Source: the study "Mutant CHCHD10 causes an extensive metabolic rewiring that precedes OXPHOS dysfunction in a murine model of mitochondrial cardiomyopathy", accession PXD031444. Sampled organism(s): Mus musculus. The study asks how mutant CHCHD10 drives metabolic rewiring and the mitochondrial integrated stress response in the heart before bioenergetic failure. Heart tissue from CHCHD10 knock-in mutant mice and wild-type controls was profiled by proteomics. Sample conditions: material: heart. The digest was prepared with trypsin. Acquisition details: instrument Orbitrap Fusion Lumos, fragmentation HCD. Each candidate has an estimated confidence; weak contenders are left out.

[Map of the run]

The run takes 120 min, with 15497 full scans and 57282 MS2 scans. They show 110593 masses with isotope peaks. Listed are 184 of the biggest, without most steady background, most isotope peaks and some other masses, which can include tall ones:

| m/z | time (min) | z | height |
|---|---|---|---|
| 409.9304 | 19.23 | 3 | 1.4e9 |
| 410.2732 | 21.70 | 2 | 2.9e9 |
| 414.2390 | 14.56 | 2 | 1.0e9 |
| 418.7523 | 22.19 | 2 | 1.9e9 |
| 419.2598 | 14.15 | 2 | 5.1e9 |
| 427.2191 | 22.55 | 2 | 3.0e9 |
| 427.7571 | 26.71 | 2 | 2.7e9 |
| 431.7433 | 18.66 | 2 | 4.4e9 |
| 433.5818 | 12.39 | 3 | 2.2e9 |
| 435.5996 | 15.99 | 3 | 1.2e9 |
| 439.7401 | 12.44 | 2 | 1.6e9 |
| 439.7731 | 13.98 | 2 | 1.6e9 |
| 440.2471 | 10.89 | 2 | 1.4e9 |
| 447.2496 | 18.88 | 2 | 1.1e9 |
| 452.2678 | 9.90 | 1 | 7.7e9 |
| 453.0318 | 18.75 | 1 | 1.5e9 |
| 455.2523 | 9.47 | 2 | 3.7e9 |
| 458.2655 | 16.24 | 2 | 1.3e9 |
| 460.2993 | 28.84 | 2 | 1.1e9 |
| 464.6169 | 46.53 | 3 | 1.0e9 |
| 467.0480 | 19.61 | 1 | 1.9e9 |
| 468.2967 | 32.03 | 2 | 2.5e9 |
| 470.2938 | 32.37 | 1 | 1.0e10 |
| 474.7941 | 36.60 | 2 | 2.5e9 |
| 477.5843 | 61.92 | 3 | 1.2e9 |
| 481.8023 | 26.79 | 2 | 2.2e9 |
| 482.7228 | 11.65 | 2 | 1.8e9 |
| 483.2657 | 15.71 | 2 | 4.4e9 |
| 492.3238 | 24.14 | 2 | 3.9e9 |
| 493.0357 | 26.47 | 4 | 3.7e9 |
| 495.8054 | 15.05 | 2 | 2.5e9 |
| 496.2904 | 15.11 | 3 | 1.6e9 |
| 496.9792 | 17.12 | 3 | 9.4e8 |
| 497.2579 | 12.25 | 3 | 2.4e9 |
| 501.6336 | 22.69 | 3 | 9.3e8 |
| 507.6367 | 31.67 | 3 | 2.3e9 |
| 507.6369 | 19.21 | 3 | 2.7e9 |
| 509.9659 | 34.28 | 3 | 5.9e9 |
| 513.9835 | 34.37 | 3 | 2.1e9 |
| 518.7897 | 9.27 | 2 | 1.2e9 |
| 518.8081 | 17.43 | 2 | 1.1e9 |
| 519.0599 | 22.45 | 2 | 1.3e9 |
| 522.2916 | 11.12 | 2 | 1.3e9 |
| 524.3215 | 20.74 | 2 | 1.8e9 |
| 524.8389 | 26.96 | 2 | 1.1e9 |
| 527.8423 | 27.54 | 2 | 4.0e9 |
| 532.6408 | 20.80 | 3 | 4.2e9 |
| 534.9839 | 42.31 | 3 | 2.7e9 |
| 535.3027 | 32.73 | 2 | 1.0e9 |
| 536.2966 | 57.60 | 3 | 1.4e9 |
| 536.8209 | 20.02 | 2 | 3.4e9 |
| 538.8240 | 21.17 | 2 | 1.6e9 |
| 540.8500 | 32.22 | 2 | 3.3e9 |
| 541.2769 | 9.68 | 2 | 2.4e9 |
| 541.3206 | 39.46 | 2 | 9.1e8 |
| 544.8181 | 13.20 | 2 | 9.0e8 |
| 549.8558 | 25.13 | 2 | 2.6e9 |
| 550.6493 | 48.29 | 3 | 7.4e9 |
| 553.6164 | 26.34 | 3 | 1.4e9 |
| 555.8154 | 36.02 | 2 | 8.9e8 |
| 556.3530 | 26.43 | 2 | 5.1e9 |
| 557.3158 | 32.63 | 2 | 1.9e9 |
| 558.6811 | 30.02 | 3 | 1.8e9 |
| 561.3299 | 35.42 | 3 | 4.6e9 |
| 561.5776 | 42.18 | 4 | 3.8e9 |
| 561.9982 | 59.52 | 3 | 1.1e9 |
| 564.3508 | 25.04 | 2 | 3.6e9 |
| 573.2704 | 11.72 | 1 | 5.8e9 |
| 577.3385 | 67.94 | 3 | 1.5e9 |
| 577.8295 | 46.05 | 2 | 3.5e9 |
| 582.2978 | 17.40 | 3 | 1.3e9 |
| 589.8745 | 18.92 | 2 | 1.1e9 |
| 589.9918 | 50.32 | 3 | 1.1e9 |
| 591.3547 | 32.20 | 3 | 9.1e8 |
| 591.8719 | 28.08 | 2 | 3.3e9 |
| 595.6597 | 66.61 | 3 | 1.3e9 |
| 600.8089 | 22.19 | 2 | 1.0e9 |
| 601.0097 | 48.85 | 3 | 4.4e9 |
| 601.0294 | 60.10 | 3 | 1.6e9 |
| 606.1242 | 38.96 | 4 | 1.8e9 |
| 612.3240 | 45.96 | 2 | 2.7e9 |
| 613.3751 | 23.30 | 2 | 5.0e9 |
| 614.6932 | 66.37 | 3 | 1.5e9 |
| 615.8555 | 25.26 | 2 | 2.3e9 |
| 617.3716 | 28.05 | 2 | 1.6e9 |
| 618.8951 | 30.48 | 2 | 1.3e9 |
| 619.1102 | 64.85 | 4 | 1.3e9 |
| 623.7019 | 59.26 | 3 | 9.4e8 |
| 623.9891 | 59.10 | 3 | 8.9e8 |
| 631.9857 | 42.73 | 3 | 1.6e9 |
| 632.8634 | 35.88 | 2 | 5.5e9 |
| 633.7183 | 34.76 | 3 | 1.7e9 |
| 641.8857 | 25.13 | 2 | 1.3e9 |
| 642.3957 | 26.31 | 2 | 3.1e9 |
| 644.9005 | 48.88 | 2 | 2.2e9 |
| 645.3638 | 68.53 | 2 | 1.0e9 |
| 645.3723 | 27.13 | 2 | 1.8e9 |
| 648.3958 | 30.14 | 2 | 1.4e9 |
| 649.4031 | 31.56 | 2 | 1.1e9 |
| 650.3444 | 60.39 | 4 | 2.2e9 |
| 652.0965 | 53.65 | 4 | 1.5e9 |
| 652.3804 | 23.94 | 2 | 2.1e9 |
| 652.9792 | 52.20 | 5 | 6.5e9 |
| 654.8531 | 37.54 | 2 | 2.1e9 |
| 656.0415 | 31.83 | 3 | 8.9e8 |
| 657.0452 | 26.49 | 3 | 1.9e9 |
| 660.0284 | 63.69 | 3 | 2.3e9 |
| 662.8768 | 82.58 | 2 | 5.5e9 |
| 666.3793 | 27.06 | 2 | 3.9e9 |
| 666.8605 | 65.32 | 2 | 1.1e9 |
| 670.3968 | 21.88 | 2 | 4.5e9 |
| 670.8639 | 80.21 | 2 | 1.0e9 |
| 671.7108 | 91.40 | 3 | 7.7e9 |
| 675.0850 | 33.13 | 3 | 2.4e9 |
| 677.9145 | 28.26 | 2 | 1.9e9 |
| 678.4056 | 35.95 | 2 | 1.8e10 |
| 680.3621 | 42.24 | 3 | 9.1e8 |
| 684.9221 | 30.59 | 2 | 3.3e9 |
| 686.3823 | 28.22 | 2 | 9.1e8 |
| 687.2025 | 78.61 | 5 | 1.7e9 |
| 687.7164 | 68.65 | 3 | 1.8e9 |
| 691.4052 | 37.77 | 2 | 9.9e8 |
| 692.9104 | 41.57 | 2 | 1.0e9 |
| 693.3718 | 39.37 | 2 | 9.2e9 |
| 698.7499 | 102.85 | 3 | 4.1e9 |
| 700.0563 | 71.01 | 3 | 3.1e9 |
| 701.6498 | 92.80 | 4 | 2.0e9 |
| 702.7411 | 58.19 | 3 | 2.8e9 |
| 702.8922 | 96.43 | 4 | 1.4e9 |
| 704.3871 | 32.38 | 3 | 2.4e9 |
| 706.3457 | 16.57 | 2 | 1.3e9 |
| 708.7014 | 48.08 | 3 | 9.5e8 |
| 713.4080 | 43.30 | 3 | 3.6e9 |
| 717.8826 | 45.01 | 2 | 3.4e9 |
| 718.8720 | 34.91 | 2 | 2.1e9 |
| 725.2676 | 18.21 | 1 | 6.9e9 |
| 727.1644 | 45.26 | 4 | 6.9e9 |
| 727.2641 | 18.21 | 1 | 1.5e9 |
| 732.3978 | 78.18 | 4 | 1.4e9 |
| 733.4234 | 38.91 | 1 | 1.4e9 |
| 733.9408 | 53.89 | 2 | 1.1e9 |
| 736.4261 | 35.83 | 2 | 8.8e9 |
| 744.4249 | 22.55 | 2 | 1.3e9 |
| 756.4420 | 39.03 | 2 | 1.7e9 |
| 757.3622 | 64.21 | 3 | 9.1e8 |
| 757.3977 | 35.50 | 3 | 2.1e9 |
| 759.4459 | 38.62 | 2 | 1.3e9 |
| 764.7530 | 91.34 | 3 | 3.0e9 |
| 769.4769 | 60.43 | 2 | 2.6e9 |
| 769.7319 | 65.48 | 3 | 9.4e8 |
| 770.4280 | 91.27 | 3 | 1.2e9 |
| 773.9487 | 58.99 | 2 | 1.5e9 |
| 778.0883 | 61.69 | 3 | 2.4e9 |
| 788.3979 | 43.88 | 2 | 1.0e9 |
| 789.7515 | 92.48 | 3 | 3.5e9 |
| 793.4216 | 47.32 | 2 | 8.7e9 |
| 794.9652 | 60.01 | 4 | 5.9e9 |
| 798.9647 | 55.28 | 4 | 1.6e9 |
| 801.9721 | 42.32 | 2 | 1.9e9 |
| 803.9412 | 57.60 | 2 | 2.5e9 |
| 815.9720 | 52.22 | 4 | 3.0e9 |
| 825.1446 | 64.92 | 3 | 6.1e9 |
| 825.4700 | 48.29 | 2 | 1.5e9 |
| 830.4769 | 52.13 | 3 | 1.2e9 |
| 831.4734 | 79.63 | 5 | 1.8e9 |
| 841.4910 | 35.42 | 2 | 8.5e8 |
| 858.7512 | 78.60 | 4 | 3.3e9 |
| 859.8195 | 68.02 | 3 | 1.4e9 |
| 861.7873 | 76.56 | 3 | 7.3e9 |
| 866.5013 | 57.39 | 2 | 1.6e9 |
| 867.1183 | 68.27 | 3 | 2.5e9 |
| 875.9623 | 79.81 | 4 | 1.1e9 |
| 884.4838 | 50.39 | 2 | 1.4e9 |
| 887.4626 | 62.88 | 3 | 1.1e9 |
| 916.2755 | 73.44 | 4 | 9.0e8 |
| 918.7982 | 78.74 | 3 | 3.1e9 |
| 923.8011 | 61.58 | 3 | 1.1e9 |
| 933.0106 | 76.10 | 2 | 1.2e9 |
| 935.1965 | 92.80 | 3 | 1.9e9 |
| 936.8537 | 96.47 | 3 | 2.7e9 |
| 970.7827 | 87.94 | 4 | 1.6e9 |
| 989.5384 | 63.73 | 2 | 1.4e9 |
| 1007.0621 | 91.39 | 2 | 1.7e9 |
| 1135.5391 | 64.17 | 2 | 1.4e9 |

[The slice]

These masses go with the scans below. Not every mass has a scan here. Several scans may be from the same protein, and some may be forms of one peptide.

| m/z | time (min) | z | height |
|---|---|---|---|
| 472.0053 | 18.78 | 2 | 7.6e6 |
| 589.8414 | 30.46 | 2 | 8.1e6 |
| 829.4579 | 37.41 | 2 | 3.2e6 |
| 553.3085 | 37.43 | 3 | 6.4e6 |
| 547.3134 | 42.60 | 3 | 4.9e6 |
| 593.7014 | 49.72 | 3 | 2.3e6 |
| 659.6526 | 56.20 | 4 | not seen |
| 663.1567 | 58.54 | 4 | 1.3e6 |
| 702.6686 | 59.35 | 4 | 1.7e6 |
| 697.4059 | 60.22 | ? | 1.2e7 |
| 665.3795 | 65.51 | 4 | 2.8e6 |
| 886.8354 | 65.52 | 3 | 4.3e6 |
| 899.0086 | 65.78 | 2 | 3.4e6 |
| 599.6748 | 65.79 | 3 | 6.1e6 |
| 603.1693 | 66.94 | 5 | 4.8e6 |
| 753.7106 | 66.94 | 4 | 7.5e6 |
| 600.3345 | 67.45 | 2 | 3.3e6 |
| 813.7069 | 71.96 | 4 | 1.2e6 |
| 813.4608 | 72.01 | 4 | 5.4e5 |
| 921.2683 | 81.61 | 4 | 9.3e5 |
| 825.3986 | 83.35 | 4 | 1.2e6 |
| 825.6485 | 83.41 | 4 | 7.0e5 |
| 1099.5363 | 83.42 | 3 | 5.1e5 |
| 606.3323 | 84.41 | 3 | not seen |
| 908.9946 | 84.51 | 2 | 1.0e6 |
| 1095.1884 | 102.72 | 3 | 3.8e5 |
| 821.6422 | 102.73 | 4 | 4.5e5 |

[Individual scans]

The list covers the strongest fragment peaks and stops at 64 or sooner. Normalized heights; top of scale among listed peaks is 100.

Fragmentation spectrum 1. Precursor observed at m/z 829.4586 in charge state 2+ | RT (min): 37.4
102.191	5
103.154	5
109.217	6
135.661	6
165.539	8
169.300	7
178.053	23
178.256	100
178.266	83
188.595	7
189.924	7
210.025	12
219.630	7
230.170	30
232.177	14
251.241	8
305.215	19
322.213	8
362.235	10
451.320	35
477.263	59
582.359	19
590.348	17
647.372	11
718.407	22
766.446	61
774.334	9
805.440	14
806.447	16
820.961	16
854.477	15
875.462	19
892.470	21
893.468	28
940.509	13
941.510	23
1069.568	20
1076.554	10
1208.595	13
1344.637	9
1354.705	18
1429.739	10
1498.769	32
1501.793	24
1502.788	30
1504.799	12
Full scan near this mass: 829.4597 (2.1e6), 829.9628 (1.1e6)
Call: (+304.21)-GDLGASSPSMK(+304.21) [0.99]
Fragment matches: intact tag = 305.215 | b(1) = 362.235 | y(1) = 451.320 | b(2) = 477.263 | y(2) = 582.359 | b(3) = 590.348 | b(4) = 647.372 | b(5) = 718.407 | y(4) = 766.446 | b(6) = 805.440 | b(7) = 892.470 | y(6) = 940.509 | b(9) = 1076.554

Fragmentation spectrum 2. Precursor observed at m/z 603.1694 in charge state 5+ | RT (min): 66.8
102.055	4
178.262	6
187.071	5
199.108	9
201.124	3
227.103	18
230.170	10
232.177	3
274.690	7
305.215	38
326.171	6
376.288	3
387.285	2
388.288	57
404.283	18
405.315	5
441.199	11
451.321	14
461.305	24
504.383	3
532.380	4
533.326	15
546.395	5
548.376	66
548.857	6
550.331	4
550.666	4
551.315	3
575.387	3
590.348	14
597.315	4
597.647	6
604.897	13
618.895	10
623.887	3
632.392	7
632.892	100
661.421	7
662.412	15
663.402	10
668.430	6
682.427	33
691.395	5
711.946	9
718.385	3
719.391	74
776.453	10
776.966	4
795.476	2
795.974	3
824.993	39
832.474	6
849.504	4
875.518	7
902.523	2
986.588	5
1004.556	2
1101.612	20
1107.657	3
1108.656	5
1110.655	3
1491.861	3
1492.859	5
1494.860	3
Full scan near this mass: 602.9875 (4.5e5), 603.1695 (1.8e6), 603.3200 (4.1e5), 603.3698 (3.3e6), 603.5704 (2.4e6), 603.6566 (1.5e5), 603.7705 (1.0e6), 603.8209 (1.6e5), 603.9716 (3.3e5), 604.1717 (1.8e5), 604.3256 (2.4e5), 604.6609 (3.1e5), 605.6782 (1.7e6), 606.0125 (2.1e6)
Call: (+304.21)-VEGEIK(+304.21)VPEVDIK(+304.21)DPK(+304.21) [0.99]
Fragment matches: imm E = 102.055 | internal-EG = 187.071 | internal-PE-CO = 199.108 | internal-PE = 227.103 | y(2)++ = 274.690 | intact tag = 305.215 | internal-VPE = 326.171 | a(1) = 376.288 | b(1) = 404.283 | internal-PEVD = 441.199 | y(1) = 451.321 | internal-K(+304.21)V-CO = 504.383 | internal-K(+304.21)V = 532.380 | b(2) = 533.326 | internal-IK(+304.21) = 546.395 | y(2) = 548.376 | y(9)+++ = 550.331 | y(9)+++ isotope = 550.666 | b(3) = 590.348 | y(5)++ = 604.897 | b(6)-H2O++ = 623.887 | b(6)++ = 632.892 | internal-DIK(+304.21) = 661.421 | y(6)++ = 662.412 | y(3) = 663.402 | b(7)++ = 682.427 | a(4) = 691.395 | y(7)++ = 711.946 | b(4) = 719.391 | internal-DIK(+304.21)D = 776.453 | b(9)++ = 795.476 | b(9)++ isotope = 795.974 | y(9)++ = 824.993 | b(5) = 832.474 | b(11)++ = 902.523 | internal-PEVDIK(+304.21) = 986.588

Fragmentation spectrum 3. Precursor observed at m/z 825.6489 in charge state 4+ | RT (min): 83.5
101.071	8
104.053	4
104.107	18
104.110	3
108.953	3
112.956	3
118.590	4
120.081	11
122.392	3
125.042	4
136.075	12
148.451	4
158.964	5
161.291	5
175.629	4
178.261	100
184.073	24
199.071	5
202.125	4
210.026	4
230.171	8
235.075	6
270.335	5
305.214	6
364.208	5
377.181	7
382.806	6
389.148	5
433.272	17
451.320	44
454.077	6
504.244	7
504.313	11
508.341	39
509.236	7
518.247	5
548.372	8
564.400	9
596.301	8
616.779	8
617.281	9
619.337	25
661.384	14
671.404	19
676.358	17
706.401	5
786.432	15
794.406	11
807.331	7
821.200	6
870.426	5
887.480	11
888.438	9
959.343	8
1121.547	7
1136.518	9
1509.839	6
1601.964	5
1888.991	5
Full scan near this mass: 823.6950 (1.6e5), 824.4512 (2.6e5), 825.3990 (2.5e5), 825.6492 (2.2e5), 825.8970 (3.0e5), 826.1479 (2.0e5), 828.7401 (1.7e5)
Call: (+304.21)-QADGPDM(+15.99)QSLFTQ(+0.98)YFQSMTEYGK(+304.21) with an M+2 precursor [0.35]; or (+304.21)-QADGPDM(+15.99)Q(+0.98)SLFTQYFQSMTEYGK(+304.21) with an M+2 precursor [0.30]; or (+304.21)-QADGPDM(+15.99)QSLFTQYFQ(+0.98)SMTEYGK(+304.21) with an M+2 precursor [0.10]; or (+304.21)-QADGPDMQSLFTQYFQSM(+15.99)TEYGK(+304.21) with an M+3 precursor [0.10]
Fragment matches under the best match: imm Q = 101.071 | imm M = 104.053 | imm F = 120.081 | imm Y = 136.075 | intact tag = 305.214 | b(1) = 433.272 | y(1) = 451.320 | b(2) = 504.313 | y(2) = 508.341 | b(3) = 619.337 | y(3) = 671.404 | b(4) = 676.358 | b(6)-H2O = 870.426 | b(6) = 888.438

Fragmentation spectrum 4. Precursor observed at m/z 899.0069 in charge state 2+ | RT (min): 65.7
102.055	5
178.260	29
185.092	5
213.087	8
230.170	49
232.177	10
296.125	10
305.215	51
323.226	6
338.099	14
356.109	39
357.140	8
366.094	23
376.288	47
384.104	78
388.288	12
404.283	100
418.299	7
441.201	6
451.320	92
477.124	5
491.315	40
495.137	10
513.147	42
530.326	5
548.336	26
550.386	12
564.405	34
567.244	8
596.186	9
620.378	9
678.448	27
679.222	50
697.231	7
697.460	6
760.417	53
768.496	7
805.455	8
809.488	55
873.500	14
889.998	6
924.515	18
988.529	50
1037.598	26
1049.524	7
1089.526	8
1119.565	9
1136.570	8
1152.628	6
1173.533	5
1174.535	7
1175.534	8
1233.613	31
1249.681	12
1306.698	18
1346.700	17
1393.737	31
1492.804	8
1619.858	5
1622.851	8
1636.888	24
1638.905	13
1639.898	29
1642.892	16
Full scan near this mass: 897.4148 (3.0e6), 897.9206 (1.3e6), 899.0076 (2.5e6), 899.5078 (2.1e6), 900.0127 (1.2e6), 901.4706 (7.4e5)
Call: (+304.21)-VSGPDLDMNLK(+304.21) [0.99]
Fragment matches: internal-PD-CO = 185.092 | internal-PD = 213.087 | intact tag = 305.215 | internal-SGPD = 357.140 | a(1) = 376.288 | b(1) = 404.283 | internal-PDLD = 441.201 | y(1) = 451.320 | b(2) = 491.315 | b(3)-H2O = 530.326 | b(3) = 548.336 | y(2) = 564.405 | y(3) = 678.448 | b(5) = 760.417 | y(4) = 809.488 | b(6) = 873.500 | precursor-H2O++ = 889.998 | y(5) = 924.515 | b(7) = 988.529 | y(6) = 1037.598 | b(8) = 1119.565 | y(7) = 1152.628 | b(9) = 1233.613 | y(8) = 1249.681 | y(9) = 1306.698 | b(10) = 1346.700 | y(10) = 1393.737

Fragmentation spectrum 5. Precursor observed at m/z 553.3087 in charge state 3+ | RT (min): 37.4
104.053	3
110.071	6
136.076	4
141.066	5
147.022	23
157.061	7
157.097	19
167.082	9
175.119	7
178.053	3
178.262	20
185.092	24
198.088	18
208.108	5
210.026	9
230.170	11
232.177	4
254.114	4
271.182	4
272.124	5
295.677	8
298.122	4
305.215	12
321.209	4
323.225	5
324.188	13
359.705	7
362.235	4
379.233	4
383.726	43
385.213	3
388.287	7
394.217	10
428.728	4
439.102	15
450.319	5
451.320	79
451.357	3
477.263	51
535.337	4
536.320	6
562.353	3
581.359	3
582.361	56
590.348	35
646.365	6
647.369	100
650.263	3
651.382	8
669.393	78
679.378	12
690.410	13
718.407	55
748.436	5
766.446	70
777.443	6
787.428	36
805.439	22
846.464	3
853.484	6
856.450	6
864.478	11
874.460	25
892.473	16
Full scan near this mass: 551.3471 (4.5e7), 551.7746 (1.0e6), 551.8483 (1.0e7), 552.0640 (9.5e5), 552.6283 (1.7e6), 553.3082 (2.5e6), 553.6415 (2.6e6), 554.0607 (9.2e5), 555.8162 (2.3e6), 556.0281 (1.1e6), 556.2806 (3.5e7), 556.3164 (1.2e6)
Same neutral mass as scan 1, at another charge and at about the same time. Shared peaks include that scan's b(3), b(4), b(5), b(6), b(7), y(1), y(2) and y(4).
Call: (+304.21)-GDLGASSPSMK(+304.21) [0.99]
Fragment matches: imm M = 104.053 | internal-SP-CO = 157.097 | internal-SP-H2O = 167.082 | internal-SP = 185.092 | internal-SSP-H2O = 254.114 | internal-SSP = 272.124 | intact tag = 305.215 | b(1) = 362.235 | y(4)++ = 383.726 | y(1) = 451.320 | b(2) = 477.263 | a(3) = 562.353 | y(2) = 582.361 | b(3) = 590.348 | b(4) = 647.369 | y(3)-H2O = 651.382 | y(3) = 669.393 | a(5) = 690.410 | b(5) = 718.407 | y(4)-H2O = 748.436 | y(4) = 766.446 | a(6) = 777.443 | b(6)-H2O = 787.428 | b(6) = 805.439 | y(5) = 853.484 | a(7) = 864.478 | b(7)-H2O = 874.460 | b(7) = 892.473

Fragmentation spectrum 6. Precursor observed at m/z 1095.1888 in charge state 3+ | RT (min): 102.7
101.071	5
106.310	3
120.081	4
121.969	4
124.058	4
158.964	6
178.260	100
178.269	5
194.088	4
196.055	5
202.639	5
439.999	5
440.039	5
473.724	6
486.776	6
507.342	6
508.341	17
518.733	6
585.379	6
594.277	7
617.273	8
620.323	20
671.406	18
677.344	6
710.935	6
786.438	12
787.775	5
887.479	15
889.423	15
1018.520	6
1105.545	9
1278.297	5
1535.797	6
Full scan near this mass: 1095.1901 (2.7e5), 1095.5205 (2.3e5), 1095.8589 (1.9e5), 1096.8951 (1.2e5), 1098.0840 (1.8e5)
Call: (+304.21)-Q(+0.98)ADGPDM(+15.99)QSLFTQYFQSMTDYGK(+304.21) [0.85]
Fragment matches: imm Q = 101.071 | imm F = 120.081 | y(2) = 508.341 | b(3) = 620.323 | y(3) = 671.406 | b(4) = 677.344 | y(4) = 786.438 | y(5) = 887.479 | b(6) = 889.423 | y(6) = 1018.520 | y(7) = 1105.545

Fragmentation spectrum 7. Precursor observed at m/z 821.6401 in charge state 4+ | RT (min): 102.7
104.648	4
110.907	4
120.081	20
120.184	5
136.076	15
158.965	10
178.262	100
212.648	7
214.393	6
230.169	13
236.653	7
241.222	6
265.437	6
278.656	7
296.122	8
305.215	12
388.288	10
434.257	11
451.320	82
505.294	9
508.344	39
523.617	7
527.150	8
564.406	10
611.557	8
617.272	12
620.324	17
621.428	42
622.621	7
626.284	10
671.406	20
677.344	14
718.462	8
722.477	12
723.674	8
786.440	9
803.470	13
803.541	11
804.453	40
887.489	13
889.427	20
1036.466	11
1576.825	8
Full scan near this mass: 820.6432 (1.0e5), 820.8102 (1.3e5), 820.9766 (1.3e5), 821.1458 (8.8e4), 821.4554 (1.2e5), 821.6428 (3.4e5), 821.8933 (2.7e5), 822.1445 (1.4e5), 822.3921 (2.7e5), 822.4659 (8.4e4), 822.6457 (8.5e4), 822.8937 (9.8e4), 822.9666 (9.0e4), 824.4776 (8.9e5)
Same neutral mass as scan 6, in a different charge state and at about the same time. Shared peaks include scan 6's b(3), b(4), b(6), y(2), y(3), y(4) and y(5).
Call: (+304.21)-Q(+0.98)ADGPDM(+15.99)QSLFTQYFQSMTDYGK(+304.21) [0.95]
Fragment matches: imm F = 120.081 | imm Y = 136.076 | intact tag = 305.215 | b(1) = 434.257 | y(1) = 451.320 | b(2) = 505.294 | y(2) = 508.344 | b(3) = 620.324 | y(3) = 671.406 | b(4) = 677.344 | y(4) = 786.440 | y(5) = 887.489 | b(6) = 889.427 | b(7) = 1036.466

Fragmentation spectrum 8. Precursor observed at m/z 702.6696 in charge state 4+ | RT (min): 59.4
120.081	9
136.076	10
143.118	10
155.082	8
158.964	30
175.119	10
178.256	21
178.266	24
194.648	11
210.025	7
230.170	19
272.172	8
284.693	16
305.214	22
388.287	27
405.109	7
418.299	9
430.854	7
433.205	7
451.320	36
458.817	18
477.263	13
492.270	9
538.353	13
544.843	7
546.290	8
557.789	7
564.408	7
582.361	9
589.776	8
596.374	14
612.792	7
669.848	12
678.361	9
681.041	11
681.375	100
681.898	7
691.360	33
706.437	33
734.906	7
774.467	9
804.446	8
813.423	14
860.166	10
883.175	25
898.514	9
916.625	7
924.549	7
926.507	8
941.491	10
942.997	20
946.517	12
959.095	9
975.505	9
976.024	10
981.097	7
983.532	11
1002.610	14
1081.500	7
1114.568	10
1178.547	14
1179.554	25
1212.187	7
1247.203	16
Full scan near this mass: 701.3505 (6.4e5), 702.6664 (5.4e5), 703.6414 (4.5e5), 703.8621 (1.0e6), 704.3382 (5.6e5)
Call: (+304.21)-GDVDISGPK(+304.21)LEGDIK(+304.21)VPR [0.90]
Fragment matches: y(1) = 175.119 | y(2) = 272.172 | intact tag = 305.214 | y(5)++ = 458.817 | b(2) = 477.263 | y(7)++ = 544.843 | b(4) = 691.360 | y(14)+++ = 706.437 | b(5) = 804.446 | y(5) = 916.625 | b(13)++ = 946.517 | y(12)++ = 959.095 | y(13)++ = 1002.610

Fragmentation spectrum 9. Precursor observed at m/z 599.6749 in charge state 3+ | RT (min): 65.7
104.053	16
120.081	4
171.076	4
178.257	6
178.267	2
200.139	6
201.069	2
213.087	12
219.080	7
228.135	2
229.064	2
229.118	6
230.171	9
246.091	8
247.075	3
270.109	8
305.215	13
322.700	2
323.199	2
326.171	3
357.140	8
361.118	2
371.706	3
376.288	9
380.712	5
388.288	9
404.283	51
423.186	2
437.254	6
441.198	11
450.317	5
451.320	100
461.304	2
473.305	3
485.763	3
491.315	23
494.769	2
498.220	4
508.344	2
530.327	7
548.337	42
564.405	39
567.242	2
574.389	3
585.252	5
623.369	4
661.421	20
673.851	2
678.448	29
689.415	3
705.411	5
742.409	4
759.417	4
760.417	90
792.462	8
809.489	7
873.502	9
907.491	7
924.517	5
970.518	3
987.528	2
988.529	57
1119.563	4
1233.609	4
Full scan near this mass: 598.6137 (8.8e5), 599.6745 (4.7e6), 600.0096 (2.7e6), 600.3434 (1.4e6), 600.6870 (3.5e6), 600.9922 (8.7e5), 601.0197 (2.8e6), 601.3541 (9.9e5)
Same neutral mass as scan 4, at another charge and at about the same time. Shared peaks include scan 4's b(7), b(8), b(9), y(1), y(2), y(3), y(4) and y(5).
Call: (+304.21)-VSGPDLDMNLK(+304.21) [0.99]
Fragment matches: imm M = 104.053 | internal-NL-CO = 200.139 | internal-PD = 213.087 | internal-DM-CO = 219.080 | internal-NL = 228.135 | internal-DL = 229.118 | internal-MN = 246.091 | internal-DM = 247.075 | internal-GPD = 270.109 | intact tag = 305.215 | internal-PDL = 326.171 | internal-SGPD = 357.140 | internal-DMN = 361.118 | a(1) = 376.288 | b(1) = 404.283 | internal-PDLD = 441.198 | y(1) = 451.320 | b(2)-H2O = 473.305 | b(2) = 491.315 | b(3)-H2O = 530.327 | b(3) = 548.337 | y(2) = 564.405 | y(3)-NH3 = 661.421 | y(3) = 678.448 | b(5)-H2O = 742.409 | b(5) = 760.417 | y(4)-NH3 = 792.462 | y(4) = 809.489 | b(6) = 873.502 | y(5)-NH3 = 907.491 | y(5) = 924.517 | b(7)-H2O = 970.518 | b(7) = 988.529 | b(8) = 1119.563 | b(9) = 1233.609

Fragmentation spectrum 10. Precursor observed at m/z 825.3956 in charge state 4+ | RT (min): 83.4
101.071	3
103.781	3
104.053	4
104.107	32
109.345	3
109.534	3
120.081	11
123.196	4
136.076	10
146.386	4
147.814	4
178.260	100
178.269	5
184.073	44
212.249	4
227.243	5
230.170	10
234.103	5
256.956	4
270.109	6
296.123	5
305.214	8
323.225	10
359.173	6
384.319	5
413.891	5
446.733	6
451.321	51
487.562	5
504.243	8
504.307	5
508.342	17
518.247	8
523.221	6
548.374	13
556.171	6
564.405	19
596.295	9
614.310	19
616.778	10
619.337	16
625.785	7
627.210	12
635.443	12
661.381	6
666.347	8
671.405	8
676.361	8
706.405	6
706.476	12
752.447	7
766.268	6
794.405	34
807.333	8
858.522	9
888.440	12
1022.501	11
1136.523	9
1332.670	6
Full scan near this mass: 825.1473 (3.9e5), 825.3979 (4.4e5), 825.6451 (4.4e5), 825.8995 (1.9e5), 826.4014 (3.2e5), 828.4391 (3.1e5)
Against scan 7, this peptide measures about 15.02 Da heavier. Shared peaks include that scan's y(1), y(2) and y(3).
Call: (+304.21)-QADGPDM(+15.99)QSLFTQYFQSM(+15.99)TDYGK(+304.21) [0.90]
Fragment matches: imm Q = 101.071 | imm M = 104.053 | imm F = 120.081 | imm Y = 136.076 | internal-DGP = 270.109 | intact tag = 305.214 | y(1) = 451.321 | b(2) = 504.307 | y(2) = 508.342 | b(3) = 619.337 | y(3) = 671.405 | b(4) = 676.361 | b(6) = 888.440 | y(9)-CH4SO = 1332.670

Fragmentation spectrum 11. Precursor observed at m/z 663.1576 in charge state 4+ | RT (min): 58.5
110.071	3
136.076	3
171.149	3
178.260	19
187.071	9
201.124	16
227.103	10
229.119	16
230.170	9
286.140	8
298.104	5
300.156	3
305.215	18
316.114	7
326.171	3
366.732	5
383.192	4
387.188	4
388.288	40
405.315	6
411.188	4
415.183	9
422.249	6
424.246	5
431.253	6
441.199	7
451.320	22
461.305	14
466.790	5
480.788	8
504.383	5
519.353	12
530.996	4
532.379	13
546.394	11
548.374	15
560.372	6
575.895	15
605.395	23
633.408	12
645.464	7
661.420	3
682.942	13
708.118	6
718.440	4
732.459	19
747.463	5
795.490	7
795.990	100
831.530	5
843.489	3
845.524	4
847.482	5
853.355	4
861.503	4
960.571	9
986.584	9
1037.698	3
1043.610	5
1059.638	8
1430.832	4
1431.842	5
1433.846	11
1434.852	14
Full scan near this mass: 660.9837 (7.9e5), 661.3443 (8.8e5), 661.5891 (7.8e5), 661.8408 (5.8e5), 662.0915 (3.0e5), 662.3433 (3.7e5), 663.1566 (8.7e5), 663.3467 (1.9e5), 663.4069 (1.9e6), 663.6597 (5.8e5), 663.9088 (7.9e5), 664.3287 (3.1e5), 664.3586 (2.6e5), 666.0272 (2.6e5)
Call: VEGEIK(+304.21)VPEVDIK(+304.21)GPK(+304.21) [0.99]
Fragment matches: internal-EG = 187.071 | a(2) = 201.124 | internal-PE = 227.103 | b(2) = 229.119 | b(3) = 286.140 | internal-EGE-H2O = 298.104 | internal-GEI = 300.156 | intact tag = 305.215 | internal-EGE = 316.114 | internal-VPE = 326.171 | a(4) = 387.188 | b(4) = 415.183 | internal-PEVD = 441.199 | y(1) = 451.320 | b(6)++ = 480.788 | internal-K(+304.21)V-CO = 504.383 | y(4)++ = 519.353 | y(9)+++ = 530.996 | internal-K(+304.21)V = 532.379 | internal-IK(+304.21) = 546.394 | y(2) = 548.374 | y(5)++ = 575.895 | y(3) = 605.395 | y(6)++ = 633.408 | internal-IK(+304.21)V = 645.464 | internal-DIK(+304.21) = 661.420 | y(7)++ = 682.942 | y(11)+++ = 708.118 | internal-DIK(+304.21)G = 718.440 | internal-GEIK(+304.21) = 732.459 | y(8)++ = 747.463 | y(9)++ = 795.990 | y(10)++ = 845.524 | b(6) = 960.571 | internal-PEVDIK(+304.21) = 986.584 | y(4) = 1037.698 | b(7) = 1059.638

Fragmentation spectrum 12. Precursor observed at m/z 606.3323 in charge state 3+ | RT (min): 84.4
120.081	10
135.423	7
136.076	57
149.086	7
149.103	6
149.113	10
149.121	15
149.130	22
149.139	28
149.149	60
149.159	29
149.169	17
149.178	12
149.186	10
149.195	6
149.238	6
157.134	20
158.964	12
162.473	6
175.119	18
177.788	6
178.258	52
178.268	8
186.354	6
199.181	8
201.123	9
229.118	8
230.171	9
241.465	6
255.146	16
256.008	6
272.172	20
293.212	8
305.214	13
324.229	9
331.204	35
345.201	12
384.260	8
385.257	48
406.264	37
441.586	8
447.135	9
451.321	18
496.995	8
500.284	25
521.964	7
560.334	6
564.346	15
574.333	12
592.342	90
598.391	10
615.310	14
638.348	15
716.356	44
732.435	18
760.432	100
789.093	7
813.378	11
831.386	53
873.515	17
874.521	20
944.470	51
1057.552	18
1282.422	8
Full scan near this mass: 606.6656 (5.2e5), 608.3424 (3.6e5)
Call: (+304.21)-TWPAIIDTDDLPR [0.99]
Fragment matches: y(1) = 175.119 | internal-ID-CO = 201.123 | internal-ID = 229.118 | y(2)-NH3 = 255.146 | y(2) = 272.172 | intact tag = 305.214 | y(3) = 385.257 | b(1) = 406.264 | internal-DTDD = 447.135 | y(4) = 500.284 | a(2) = 564.346 | b(2)-H2O = 574.333 | b(2) = 592.342 | y(5) = 615.310 | y(6) = 716.356 | a(4) = 732.435 | b(4) = 760.432 | y(7)-H2O = 813.378 | y(7) = 831.386 | b(5) = 873.515 | y(8) = 944.470 | y(9) = 1057.552

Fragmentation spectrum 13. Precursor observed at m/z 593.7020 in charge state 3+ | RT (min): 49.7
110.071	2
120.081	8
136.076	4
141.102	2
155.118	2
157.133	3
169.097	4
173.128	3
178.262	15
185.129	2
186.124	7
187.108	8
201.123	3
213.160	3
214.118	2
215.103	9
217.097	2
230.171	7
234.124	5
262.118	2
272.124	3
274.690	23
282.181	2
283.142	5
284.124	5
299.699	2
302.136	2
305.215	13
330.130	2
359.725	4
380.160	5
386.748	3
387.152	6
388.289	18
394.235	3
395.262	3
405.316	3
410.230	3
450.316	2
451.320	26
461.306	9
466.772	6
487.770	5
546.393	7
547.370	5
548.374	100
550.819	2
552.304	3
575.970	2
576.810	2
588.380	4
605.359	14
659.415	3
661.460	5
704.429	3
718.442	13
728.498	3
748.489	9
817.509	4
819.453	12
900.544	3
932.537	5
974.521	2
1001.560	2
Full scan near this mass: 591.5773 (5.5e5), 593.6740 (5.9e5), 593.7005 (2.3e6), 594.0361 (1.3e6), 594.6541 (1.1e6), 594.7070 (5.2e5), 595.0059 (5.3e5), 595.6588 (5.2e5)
Call: LK(+304.21)GDVDVSLPK(+304.21) [0.99]
Fragment matches: internal-VS-H2O = 169.097 | internal-SL-CO = 173.128 | internal-VS = 187.108 | internal-SL = 201.123 | internal-DV = 215.103 | internal-GDV = 272.124 | y(2)++ = 274.690 | internal-DVS-H2O = 284.124 | internal-DVS = 302.136 | intact tag = 305.215 | internal-DVD = 330.130 | b(4)++ = 359.725 | internal-GDVD = 387.152 | y(1) = 451.320 | b(6)++ = 466.772 | b(2) = 546.393 | y(2) = 548.374 | b(8)-H2O++ = 550.819 | internal-K(+304.21)GD = 605.359 | y(3) = 661.460 | internal-K(+304.21)GDV = 704.429 | b(4) = 718.442 | y(4) = 748.489 | b(5) = 817.509 | b(6) = 932.537

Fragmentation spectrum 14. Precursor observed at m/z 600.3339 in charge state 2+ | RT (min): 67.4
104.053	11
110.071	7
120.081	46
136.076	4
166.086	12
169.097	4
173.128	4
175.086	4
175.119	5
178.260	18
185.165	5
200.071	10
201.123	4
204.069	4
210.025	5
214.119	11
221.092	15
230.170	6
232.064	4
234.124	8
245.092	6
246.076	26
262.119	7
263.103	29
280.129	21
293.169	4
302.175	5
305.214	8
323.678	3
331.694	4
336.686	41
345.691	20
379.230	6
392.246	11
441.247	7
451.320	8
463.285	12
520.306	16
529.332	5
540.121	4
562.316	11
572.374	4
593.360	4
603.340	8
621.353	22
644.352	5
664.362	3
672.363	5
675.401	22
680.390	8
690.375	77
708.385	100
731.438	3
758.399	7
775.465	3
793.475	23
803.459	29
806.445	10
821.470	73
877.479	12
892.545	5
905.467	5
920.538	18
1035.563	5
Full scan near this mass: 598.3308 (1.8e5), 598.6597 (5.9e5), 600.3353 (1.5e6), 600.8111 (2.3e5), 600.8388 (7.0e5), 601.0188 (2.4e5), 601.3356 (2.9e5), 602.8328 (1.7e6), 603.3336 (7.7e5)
Call: (+304.21)-SAGTSLVNF [0.99]
Fragment matches: imm F = 120.081 | y(1) = 166.086 | internal-SL-CO = 173.128 | internal-SL = 201.123 | internal-VN = 214.119 | y(2)-H2O = 262.119 | y(2)-NH3 = 263.103 | y(2) = 280.129 | intact tag = 305.214 | b(1) = 392.246 | b(2) = 463.285 | b(3) = 520.306 | a(4) = 593.360 | b(4)-H2O = 603.340 | b(4) = 621.353 | a(5) = 680.390 | b(5)-H2O = 690.375 | b(5) = 708.385 | a(6) = 793.475 | b(6)-H2O = 803.459 | b(6) = 821.470 | a(7) = 892.545 | b(7) = 920.538

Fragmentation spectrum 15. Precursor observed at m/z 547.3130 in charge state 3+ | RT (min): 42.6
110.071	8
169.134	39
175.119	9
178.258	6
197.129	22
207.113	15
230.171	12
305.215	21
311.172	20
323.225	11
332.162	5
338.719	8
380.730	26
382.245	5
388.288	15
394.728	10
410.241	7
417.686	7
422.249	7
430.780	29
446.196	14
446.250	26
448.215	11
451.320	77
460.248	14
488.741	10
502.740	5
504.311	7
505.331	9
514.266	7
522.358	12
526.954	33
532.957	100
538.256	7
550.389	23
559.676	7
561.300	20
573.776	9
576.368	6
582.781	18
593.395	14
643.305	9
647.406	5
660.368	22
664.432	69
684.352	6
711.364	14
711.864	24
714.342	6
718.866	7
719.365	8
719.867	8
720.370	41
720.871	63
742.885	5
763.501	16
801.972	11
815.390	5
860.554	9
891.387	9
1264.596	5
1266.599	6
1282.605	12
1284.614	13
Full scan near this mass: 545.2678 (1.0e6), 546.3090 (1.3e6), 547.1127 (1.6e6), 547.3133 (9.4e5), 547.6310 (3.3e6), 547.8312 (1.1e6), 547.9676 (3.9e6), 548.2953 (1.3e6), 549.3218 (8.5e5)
Call: (+304.21)-EEEGNLAAAK(+304.21) [0.90]
Fragment matches: intact tag = 305.215 | y(1) = 451.320 | y(2)-NH3 = 505.331 | y(2) = 522.358 | y(3)-NH3 = 576.368 | y(3) = 593.395 | y(4)-NH3 = 647.406 | y(4) = 664.432

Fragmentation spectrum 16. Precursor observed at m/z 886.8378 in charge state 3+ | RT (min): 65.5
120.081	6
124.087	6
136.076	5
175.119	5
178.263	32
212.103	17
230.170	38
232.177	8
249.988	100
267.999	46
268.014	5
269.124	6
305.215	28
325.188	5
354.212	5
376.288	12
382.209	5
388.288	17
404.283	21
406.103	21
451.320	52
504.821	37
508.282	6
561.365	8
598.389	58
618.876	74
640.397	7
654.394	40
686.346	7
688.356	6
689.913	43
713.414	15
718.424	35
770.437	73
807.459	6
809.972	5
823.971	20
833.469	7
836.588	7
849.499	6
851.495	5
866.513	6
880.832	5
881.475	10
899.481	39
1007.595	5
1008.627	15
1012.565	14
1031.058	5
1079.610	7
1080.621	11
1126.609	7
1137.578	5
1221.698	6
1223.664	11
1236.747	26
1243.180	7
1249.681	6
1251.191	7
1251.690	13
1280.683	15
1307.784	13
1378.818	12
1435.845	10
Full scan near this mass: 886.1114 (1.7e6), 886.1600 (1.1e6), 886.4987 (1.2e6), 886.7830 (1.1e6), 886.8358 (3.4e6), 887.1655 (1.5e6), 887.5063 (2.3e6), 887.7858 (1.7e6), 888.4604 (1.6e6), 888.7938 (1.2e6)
Call: (+304.21)-VK(+304.21)GDLDAAGPNLEGDFK(+304.21) [0.99]
Fragment matches: imm F = 120.081 | internal-PN = 212.103 | internal-GPN = 269.124 | intact tag = 305.215 | internal-PNL = 325.188 | a(1) = 376.288 | internal-GPNL = 382.209 | b(1) = 404.283 | y(1) = 451.320 | b(4)++ = 504.821 | b(5)++ = 561.365 | y(2) = 598.389 | b(6)++ = 618.876 | b(7)++ = 654.394 | b(8)++ = 689.913 | y(3) = 713.414 | b(9)++ = 718.424 | y(4) = 770.437 | b(11)++ = 823.971 | b(2) = 836.588 | precursor-H2O+++ = 880.832 | y(5)-H2O = 881.475 | y(5) = 899.481 | b(4) = 1008.627 | y(6) = 1012.565 | b(15)++ = 1031.058 | y(7) = 1126.609 | y(8) = 1223.664 | b(6) = 1236.747 | y(9) = 1280.683 | b(7) = 1307.784 | b(8) = 1378.818 | b(9) = 1435.845

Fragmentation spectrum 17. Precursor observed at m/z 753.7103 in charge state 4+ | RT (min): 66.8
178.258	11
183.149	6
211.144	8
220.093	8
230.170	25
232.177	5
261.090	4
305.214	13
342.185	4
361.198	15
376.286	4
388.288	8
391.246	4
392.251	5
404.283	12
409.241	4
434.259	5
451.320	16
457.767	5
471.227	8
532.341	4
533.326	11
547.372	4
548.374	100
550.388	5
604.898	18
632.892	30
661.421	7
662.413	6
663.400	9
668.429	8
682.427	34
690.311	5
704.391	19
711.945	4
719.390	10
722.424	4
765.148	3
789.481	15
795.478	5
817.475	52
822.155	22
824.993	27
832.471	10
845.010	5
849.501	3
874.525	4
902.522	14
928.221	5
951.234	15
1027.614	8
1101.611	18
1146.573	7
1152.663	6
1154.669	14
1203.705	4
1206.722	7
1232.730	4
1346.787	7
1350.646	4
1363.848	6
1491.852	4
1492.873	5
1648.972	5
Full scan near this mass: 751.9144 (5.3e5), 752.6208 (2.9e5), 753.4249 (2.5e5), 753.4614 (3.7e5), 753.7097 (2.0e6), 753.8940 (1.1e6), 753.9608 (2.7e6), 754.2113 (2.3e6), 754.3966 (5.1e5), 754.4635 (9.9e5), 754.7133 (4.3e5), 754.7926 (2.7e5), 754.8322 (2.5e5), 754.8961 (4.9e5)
Same neutral mass as scan 2, in a different charge state and at about the same time. The peaks in common include scan 2's b(11)++, y(1), y(2), y(3), y(5)++, y(6)++, y(7)++ and y(9)++.
Call: (+304.21)-VEGEIK(+304.21)VPEVDIK(+304.21)DPK(+304.21) [0.99]
Fragment matches: intact tag = 305.214 | a(1) = 376.286 | b(1) = 404.283 | y(1) = 451.320 | b(2) = 533.326 | y(2) = 548.374 | y(5)++ = 604.898 | b(6)++ = 632.892 | internal-DIK(+304.21) = 661.421 | y(6)++ = 662.413 | y(3) = 663.400 | b(7)++ = 682.427 | y(7)++ = 711.945 | b(4) = 719.390 | y(12)+++ = 765.148 | b(9)++ = 795.478 | b(14)+++ = 822.155 | y(9)++ = 824.993 | b(5) = 832.471 | b(10)++ = 845.010 | y(10)++ = 874.525 | b(11)++ = 902.522 | b(14)++ = 1232.730 | b(7) = 1363.848 | y(9) = 1648.972

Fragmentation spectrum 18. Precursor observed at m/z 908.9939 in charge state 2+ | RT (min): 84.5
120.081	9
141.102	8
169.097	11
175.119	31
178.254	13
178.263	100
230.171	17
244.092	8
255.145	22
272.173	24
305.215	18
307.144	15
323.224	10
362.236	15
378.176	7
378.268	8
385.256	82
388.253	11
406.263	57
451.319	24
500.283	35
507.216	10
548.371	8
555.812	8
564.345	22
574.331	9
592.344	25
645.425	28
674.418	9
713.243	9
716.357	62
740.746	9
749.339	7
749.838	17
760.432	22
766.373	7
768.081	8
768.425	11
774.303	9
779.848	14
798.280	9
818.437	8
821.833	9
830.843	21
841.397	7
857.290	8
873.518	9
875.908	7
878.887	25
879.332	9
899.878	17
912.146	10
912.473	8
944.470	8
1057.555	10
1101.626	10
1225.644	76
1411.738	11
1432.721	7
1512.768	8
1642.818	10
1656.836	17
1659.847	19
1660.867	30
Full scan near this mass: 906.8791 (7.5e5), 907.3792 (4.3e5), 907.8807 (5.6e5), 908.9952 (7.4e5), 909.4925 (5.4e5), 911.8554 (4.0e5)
The same neutral mass as scan 12, in a different charge state and at about the same time. Recurring here: scan 12's b(5), y(1), y(2), y(3), y(4), y(6), y(8) and y(9).
Call: (+304.21)-TWPAIIDTDDLPR [0.99]
Fragment matches: internal-PA-CO = 141.102 | internal-PA = 169.097 | y(1) = 175.119 | y(2)-NH3 = 255.145 | y(2) = 272.173 | intact tag = 305.215 | a(1) = 378.268 | y(3) = 385.256 | b(1) = 406.263 | y(4) = 500.283 | a(2) = 564.345 | b(2)-H2O = 574.331 | b(2) = 592.344 | y(6) = 716.357 | b(4) = 760.432 | b(5) = 873.518 | y(8) = 944.470 | y(9) = 1057.555 | b(7) = 1101.626 | y(11) = 1225.644 | b(10) = 1432.721

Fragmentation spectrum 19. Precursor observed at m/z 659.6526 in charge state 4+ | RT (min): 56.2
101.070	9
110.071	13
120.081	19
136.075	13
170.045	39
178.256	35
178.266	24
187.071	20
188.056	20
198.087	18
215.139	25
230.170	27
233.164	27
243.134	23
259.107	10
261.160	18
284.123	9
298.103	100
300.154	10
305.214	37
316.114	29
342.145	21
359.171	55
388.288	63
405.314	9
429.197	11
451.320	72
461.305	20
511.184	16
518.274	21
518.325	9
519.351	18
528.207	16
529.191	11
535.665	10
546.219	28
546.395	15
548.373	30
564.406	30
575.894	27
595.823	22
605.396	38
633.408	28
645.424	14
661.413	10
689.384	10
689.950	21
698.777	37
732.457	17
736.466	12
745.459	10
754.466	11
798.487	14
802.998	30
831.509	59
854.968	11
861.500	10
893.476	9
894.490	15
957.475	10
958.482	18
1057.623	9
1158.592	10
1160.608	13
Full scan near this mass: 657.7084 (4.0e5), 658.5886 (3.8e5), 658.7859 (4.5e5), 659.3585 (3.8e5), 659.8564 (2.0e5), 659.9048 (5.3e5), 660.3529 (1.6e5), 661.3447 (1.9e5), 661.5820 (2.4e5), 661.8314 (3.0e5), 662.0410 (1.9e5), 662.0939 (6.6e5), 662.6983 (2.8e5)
Call: IEGELK(+304.21)GPELDLK(+304.21)GPK(+304.21) [0.99]
Fragment matches: a(2) = 215.139 | b(2) = 243.134 | internal-GPE = 284.123 | internal-EGE-H2O = 298.103 | b(3) = 300.154 | intact tag = 305.214 | internal-EGE = 316.114 | b(4) = 429.197 | y(1) = 451.320 | y(4)++ = 519.351 | y(9)+++ = 535.665 | y(2) = 548.373 | y(5)++ = 575.894 | y(3) = 605.396 | y(6)++ = 633.408 | y(7)++ = 689.950 | y(11)+++ = 698.777 | internal-GELK(+304.21) = 732.457 | y(12)+++ = 736.466 | y(8)-H2O++ = 745.459 | y(8)++ = 754.466 | y(14)+++ = 798.487 | y(9)++ = 802.998 | y(10)++ = 831.509

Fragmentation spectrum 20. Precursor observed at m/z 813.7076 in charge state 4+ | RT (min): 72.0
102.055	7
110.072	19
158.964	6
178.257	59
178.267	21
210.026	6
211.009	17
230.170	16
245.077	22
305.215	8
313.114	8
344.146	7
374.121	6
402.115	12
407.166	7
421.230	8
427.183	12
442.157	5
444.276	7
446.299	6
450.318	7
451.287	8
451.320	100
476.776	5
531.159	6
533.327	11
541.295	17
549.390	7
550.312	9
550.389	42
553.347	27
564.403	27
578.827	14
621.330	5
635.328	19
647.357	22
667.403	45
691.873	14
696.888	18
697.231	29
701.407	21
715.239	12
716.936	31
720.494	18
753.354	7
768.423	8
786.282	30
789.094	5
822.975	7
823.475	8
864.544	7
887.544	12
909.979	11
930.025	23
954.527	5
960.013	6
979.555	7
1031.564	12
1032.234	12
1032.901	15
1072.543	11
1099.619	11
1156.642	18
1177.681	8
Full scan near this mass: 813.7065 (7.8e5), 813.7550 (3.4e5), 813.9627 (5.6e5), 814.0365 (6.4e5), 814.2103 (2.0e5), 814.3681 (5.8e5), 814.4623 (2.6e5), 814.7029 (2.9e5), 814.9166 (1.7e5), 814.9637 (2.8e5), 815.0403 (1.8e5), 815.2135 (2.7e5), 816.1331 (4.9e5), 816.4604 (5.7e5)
Call: (+304.21)-GPK(+304.21)VDIDVPDVDVHGPDWHLK(+304.21) with an M+1 precursor [0.99]
Fragment matches: imm H = 110.072 | intact tag = 305.215 | internal-DID = 344.146 | internal-HGPD = 407.166 | internal-DVPD = 427.183 | y(4)++ = 444.276 | b(3)++ = 446.299 | y(1) = 451.320 | y(6)++ = 550.312 | b(5)++ = 553.347 | y(2) = 564.403 | y(7)++ = 578.827 | y(8)++ = 647.357 | b(7)++ = 667.403 | y(9)++ = 696.888 | b(8)++ = 716.936 | b(10)++ = 822.975 | b(10)++ isotope = 823.475 | y(4) = 887.544 | y(13)++ = 909.979 | b(12)++ = 930.025 | b(13)++ = 979.555 | y(6) = 1099.619 | y(7) = 1156.642

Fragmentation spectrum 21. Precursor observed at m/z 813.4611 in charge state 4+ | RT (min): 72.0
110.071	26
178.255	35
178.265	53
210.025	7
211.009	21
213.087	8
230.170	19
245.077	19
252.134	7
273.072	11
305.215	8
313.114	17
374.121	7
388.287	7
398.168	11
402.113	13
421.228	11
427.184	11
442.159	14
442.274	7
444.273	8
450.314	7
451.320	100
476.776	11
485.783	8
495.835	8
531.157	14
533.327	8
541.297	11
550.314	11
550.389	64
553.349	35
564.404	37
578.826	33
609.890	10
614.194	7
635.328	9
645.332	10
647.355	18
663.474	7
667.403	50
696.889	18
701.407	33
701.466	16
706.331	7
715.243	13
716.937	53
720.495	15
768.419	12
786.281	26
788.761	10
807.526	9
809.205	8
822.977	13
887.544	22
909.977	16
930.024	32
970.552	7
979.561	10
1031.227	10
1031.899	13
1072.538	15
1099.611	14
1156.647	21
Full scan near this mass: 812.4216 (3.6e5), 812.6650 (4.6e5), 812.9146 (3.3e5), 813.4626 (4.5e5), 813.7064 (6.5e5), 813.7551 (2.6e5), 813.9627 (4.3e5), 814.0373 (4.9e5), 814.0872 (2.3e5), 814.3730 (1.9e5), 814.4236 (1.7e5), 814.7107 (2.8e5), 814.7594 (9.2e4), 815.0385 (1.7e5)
Call: (+304.21)-GPK(+304.21)VDIDVPDVDVHGPDWHLK(+304.21) [0.99]
Fragment matches: imm H = 110.071 | internal-PD = 213.087 | intact tag = 305.215 | internal-DVPD = 427.184 | y(4)++ = 444.273 | y(1) = 451.320 | b(4)++ = 495.835 | y(6)++ = 550.314 | b(5)++ = 553.349 | y(2) = 564.404 | y(7)++ = 578.826 | b(6)++ = 609.890 | y(8)++ = 647.355 | b(7)++ = 667.403 | y(9)++ = 696.889 | y(3) = 701.466 | b(8)++ = 716.937 | b(17)+++ = 788.761 | precursor-NH3++++ = 809.205 | b(10)++ = 822.977 | y(4) = 887.544 | y(13)++ = 909.977 | b(12)++ = 930.024 | b(13)-H2O++ = 970.552 | b(13)++ = 979.561 | y(7) = 1156.647

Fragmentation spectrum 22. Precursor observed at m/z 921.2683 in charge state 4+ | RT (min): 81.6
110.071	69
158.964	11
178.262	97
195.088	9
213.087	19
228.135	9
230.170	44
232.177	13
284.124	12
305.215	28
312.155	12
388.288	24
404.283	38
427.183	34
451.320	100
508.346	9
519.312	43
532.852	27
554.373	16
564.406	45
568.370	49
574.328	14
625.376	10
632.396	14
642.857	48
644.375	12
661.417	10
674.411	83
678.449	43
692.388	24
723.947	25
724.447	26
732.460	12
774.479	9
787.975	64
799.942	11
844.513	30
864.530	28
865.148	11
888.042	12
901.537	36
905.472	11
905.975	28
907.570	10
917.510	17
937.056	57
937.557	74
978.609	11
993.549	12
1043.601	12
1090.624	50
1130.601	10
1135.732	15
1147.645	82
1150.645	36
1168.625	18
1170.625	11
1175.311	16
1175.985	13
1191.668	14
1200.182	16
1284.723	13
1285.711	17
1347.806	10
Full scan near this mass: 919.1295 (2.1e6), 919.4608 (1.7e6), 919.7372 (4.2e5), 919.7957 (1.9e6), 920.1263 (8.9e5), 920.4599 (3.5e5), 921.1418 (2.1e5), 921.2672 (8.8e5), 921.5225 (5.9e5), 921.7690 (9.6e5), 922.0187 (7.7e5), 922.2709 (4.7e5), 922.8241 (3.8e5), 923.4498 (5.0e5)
Call: (+304.21)-VDIK(+304.21)APDVQLNAPDVDVHGPEWNLK(+304.21) [0.99]
Fragment matches: imm H = 110.071 | internal-HG = 195.088 | internal-PD = 213.087 | internal-VQ = 228.135 | internal-APD = 284.124 | intact tag = 305.215 | internal-PDV = 312.155 | b(1) = 404.283 | internal-PDVD = 427.183 | y(1) = 451.320 | b(2) = 519.312 | b(4)++ = 532.852 | y(2) = 564.406 | b(5)++ = 568.370 | y(7)++ = 574.328 | b(3) = 632.396 | y(8)++ = 642.857 | y(3)-NH3 = 661.417 | b(7)++ = 674.411 | y(3) = 678.449 | y(9)++ = 692.388 | b(8)++ = 723.947 | b(8)++ isotope = 724.447 | internal-DIK(+304.21)A = 732.460 | b(9)++ = 787.975 | b(10)++ = 844.513 | y(4) = 864.530 | b(11)++ = 901.537 | y(13)++ = 905.472 | b(12)++ = 937.056 | b(12)++ isotope = 937.557 | y(6) = 1090.624 | y(7)-NH3 = 1130.601 | b(5) = 1135.732 | y(7) = 1147.645 | y(8) = 1284.723 | b(7) = 1347.806

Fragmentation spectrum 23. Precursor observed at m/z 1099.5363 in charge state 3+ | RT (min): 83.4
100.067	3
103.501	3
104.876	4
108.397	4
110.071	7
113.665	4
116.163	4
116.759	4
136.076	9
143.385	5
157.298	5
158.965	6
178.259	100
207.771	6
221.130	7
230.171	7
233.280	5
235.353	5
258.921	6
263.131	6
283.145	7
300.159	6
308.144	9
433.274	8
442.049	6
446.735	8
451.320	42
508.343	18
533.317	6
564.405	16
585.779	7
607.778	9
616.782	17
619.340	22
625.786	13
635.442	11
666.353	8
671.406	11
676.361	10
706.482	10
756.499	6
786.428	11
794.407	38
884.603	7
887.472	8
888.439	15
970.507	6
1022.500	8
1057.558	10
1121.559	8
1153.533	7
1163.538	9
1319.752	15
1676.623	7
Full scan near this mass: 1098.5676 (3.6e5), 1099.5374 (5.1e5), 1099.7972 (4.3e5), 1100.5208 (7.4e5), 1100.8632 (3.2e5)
Call: (+304.21)-QADGPDM(+15.99)QSLFTQYFQSMTEYGK(+304.21) [0.90]
Fragment matches: imm Y = 136.076 | b(1) = 433.274 | y(1) = 451.320 | y(2) = 508.343 | b(3) = 619.340 | y(3) = 671.406 | b(4) = 676.361 | b(6) = 888.439 | b(8) = 1163.538

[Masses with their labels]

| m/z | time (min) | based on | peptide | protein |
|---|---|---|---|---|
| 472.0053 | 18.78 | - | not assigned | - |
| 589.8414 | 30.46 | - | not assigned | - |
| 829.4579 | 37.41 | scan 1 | (+304.21)-GDLGASSPSMK(+304.21) | Ahnak |
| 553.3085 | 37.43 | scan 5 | (+304.21)-GDLGASSPSMK(+304.21) | Ahnak |
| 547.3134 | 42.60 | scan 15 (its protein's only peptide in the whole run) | (+304.21)-EEEGNLAAAK(+304.21) | Cgn (rests on one peptide) |
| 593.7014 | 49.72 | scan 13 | LK(+304.21)GDVDVSLPK(+304.21) | Ahnak |
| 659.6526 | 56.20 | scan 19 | IEGELK(+304.21)GPELDLK(+304.21)GPK(+304.21) | Ahnak |
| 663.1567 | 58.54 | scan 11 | VEGEIK(+304.21)VPEVDIK(+304.21)GPK(+304.21) | Ahnak |
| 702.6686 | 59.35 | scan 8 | (+304.21)-GDVDISGPK(+304.21)LEGDIK(+304.21)VPR | Ahnak |
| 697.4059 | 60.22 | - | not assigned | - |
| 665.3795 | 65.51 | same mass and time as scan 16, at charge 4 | (+304.21)-VK(+304.21)GDLDAAGPNLEGDFK(+304.21) | Ahnak |
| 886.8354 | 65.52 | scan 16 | (+304.21)-VK(+304.21)GDLDAAGPNLEGDFK(+304.21) | Ahnak |
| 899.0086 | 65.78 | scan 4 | (+304.21)-VSGPDLDMNLK(+304.21) | Ahnak |
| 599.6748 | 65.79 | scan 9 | (+304.21)-VSGPDLDMNLK(+304.21) | Ahnak |
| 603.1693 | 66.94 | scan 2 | (+304.21)-VEGEIK(+304.21)VPEVDIK(+304.21)DPK(+304.21) | Ahnak |
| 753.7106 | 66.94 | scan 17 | (+304.21)-VEGEIK(+304.21)VPEVDIK(+304.21)DPK(+304.21) | Ahnak |
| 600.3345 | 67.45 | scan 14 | (+304.21)-SAGTSLVNF | Apoa2 |
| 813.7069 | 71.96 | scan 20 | (+304.21)-GPK(+304.21)VDIDVPDVDVHGPDWHLK(+304.21) with an M+1 precursor | Ahnak |
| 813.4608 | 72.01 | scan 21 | (+304.21)-GPK(+304.21)VDIDVPDVDVHGPDWHLK(+304.21) | Ahnak |
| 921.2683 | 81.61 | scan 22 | (+304.21)-VDIK(+304.21)APDVQLNAPDVDVHGPEWNLK(+304.21) | Ahnak |
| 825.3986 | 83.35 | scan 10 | (+304.21)-QADGPDM(+15.99)QSLFTQYFQSM(+15.99)TDYGK(+304.21) | Apoa2 |
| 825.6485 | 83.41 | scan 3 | (+304.21)-QADGPDM(+15.99)QSLFTQ(+0.98)YFQSMTEYGK(+304.21) with an M+2 precursor (only a guess) | a variant or close relative of Apoa2, if the peptide is right |
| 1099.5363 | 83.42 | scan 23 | (+304.21)-QADGPDM(+15.99)QSLFTQYFQSMTEYGK(+304.21) | a variant or close relative of Apoa2 |
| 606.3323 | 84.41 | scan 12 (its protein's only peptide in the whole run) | (+304.21)-TWPAIIDTDDLPR | Dip2b (rests on one peptide) |
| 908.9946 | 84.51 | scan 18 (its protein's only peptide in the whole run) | (+304.21)-TWPAIIDTDDLPR | Dip2b (rests on one peptide) |
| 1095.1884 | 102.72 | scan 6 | (+304.21)-Q(+0.98)ADGPDM(+15.99)QSLFTQYFQSMTDYGK(+304.21) | Apoa2 |
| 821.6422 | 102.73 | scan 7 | (+304.21)-Q(+0.98)ADGPDM(+15.99)QSLFTQYFQSMTDYGK(+304.21) | Apoa2 |

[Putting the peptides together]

- Scans 1, 2, 4, 5, 8, 9, 11, 13, 16, 17, 19, 20, 21 and 22: 10 peptides of AHNAK nucleoprotein (Ahnak, E9Q616). These scans cover residues 2321-2336, 2590-2623, 3037-3054, 3157-3173, 3177-3201, 3552-3567, 4049-4059, 5077-5087 and 5093-5103 of its 5656 residues.
- Scans 6, 7, 10, 14 and 23: 3 peptides of Apolipoprotein A-II (Apoa2, P09813) or of its close relatives. Scan 3 may belong here too.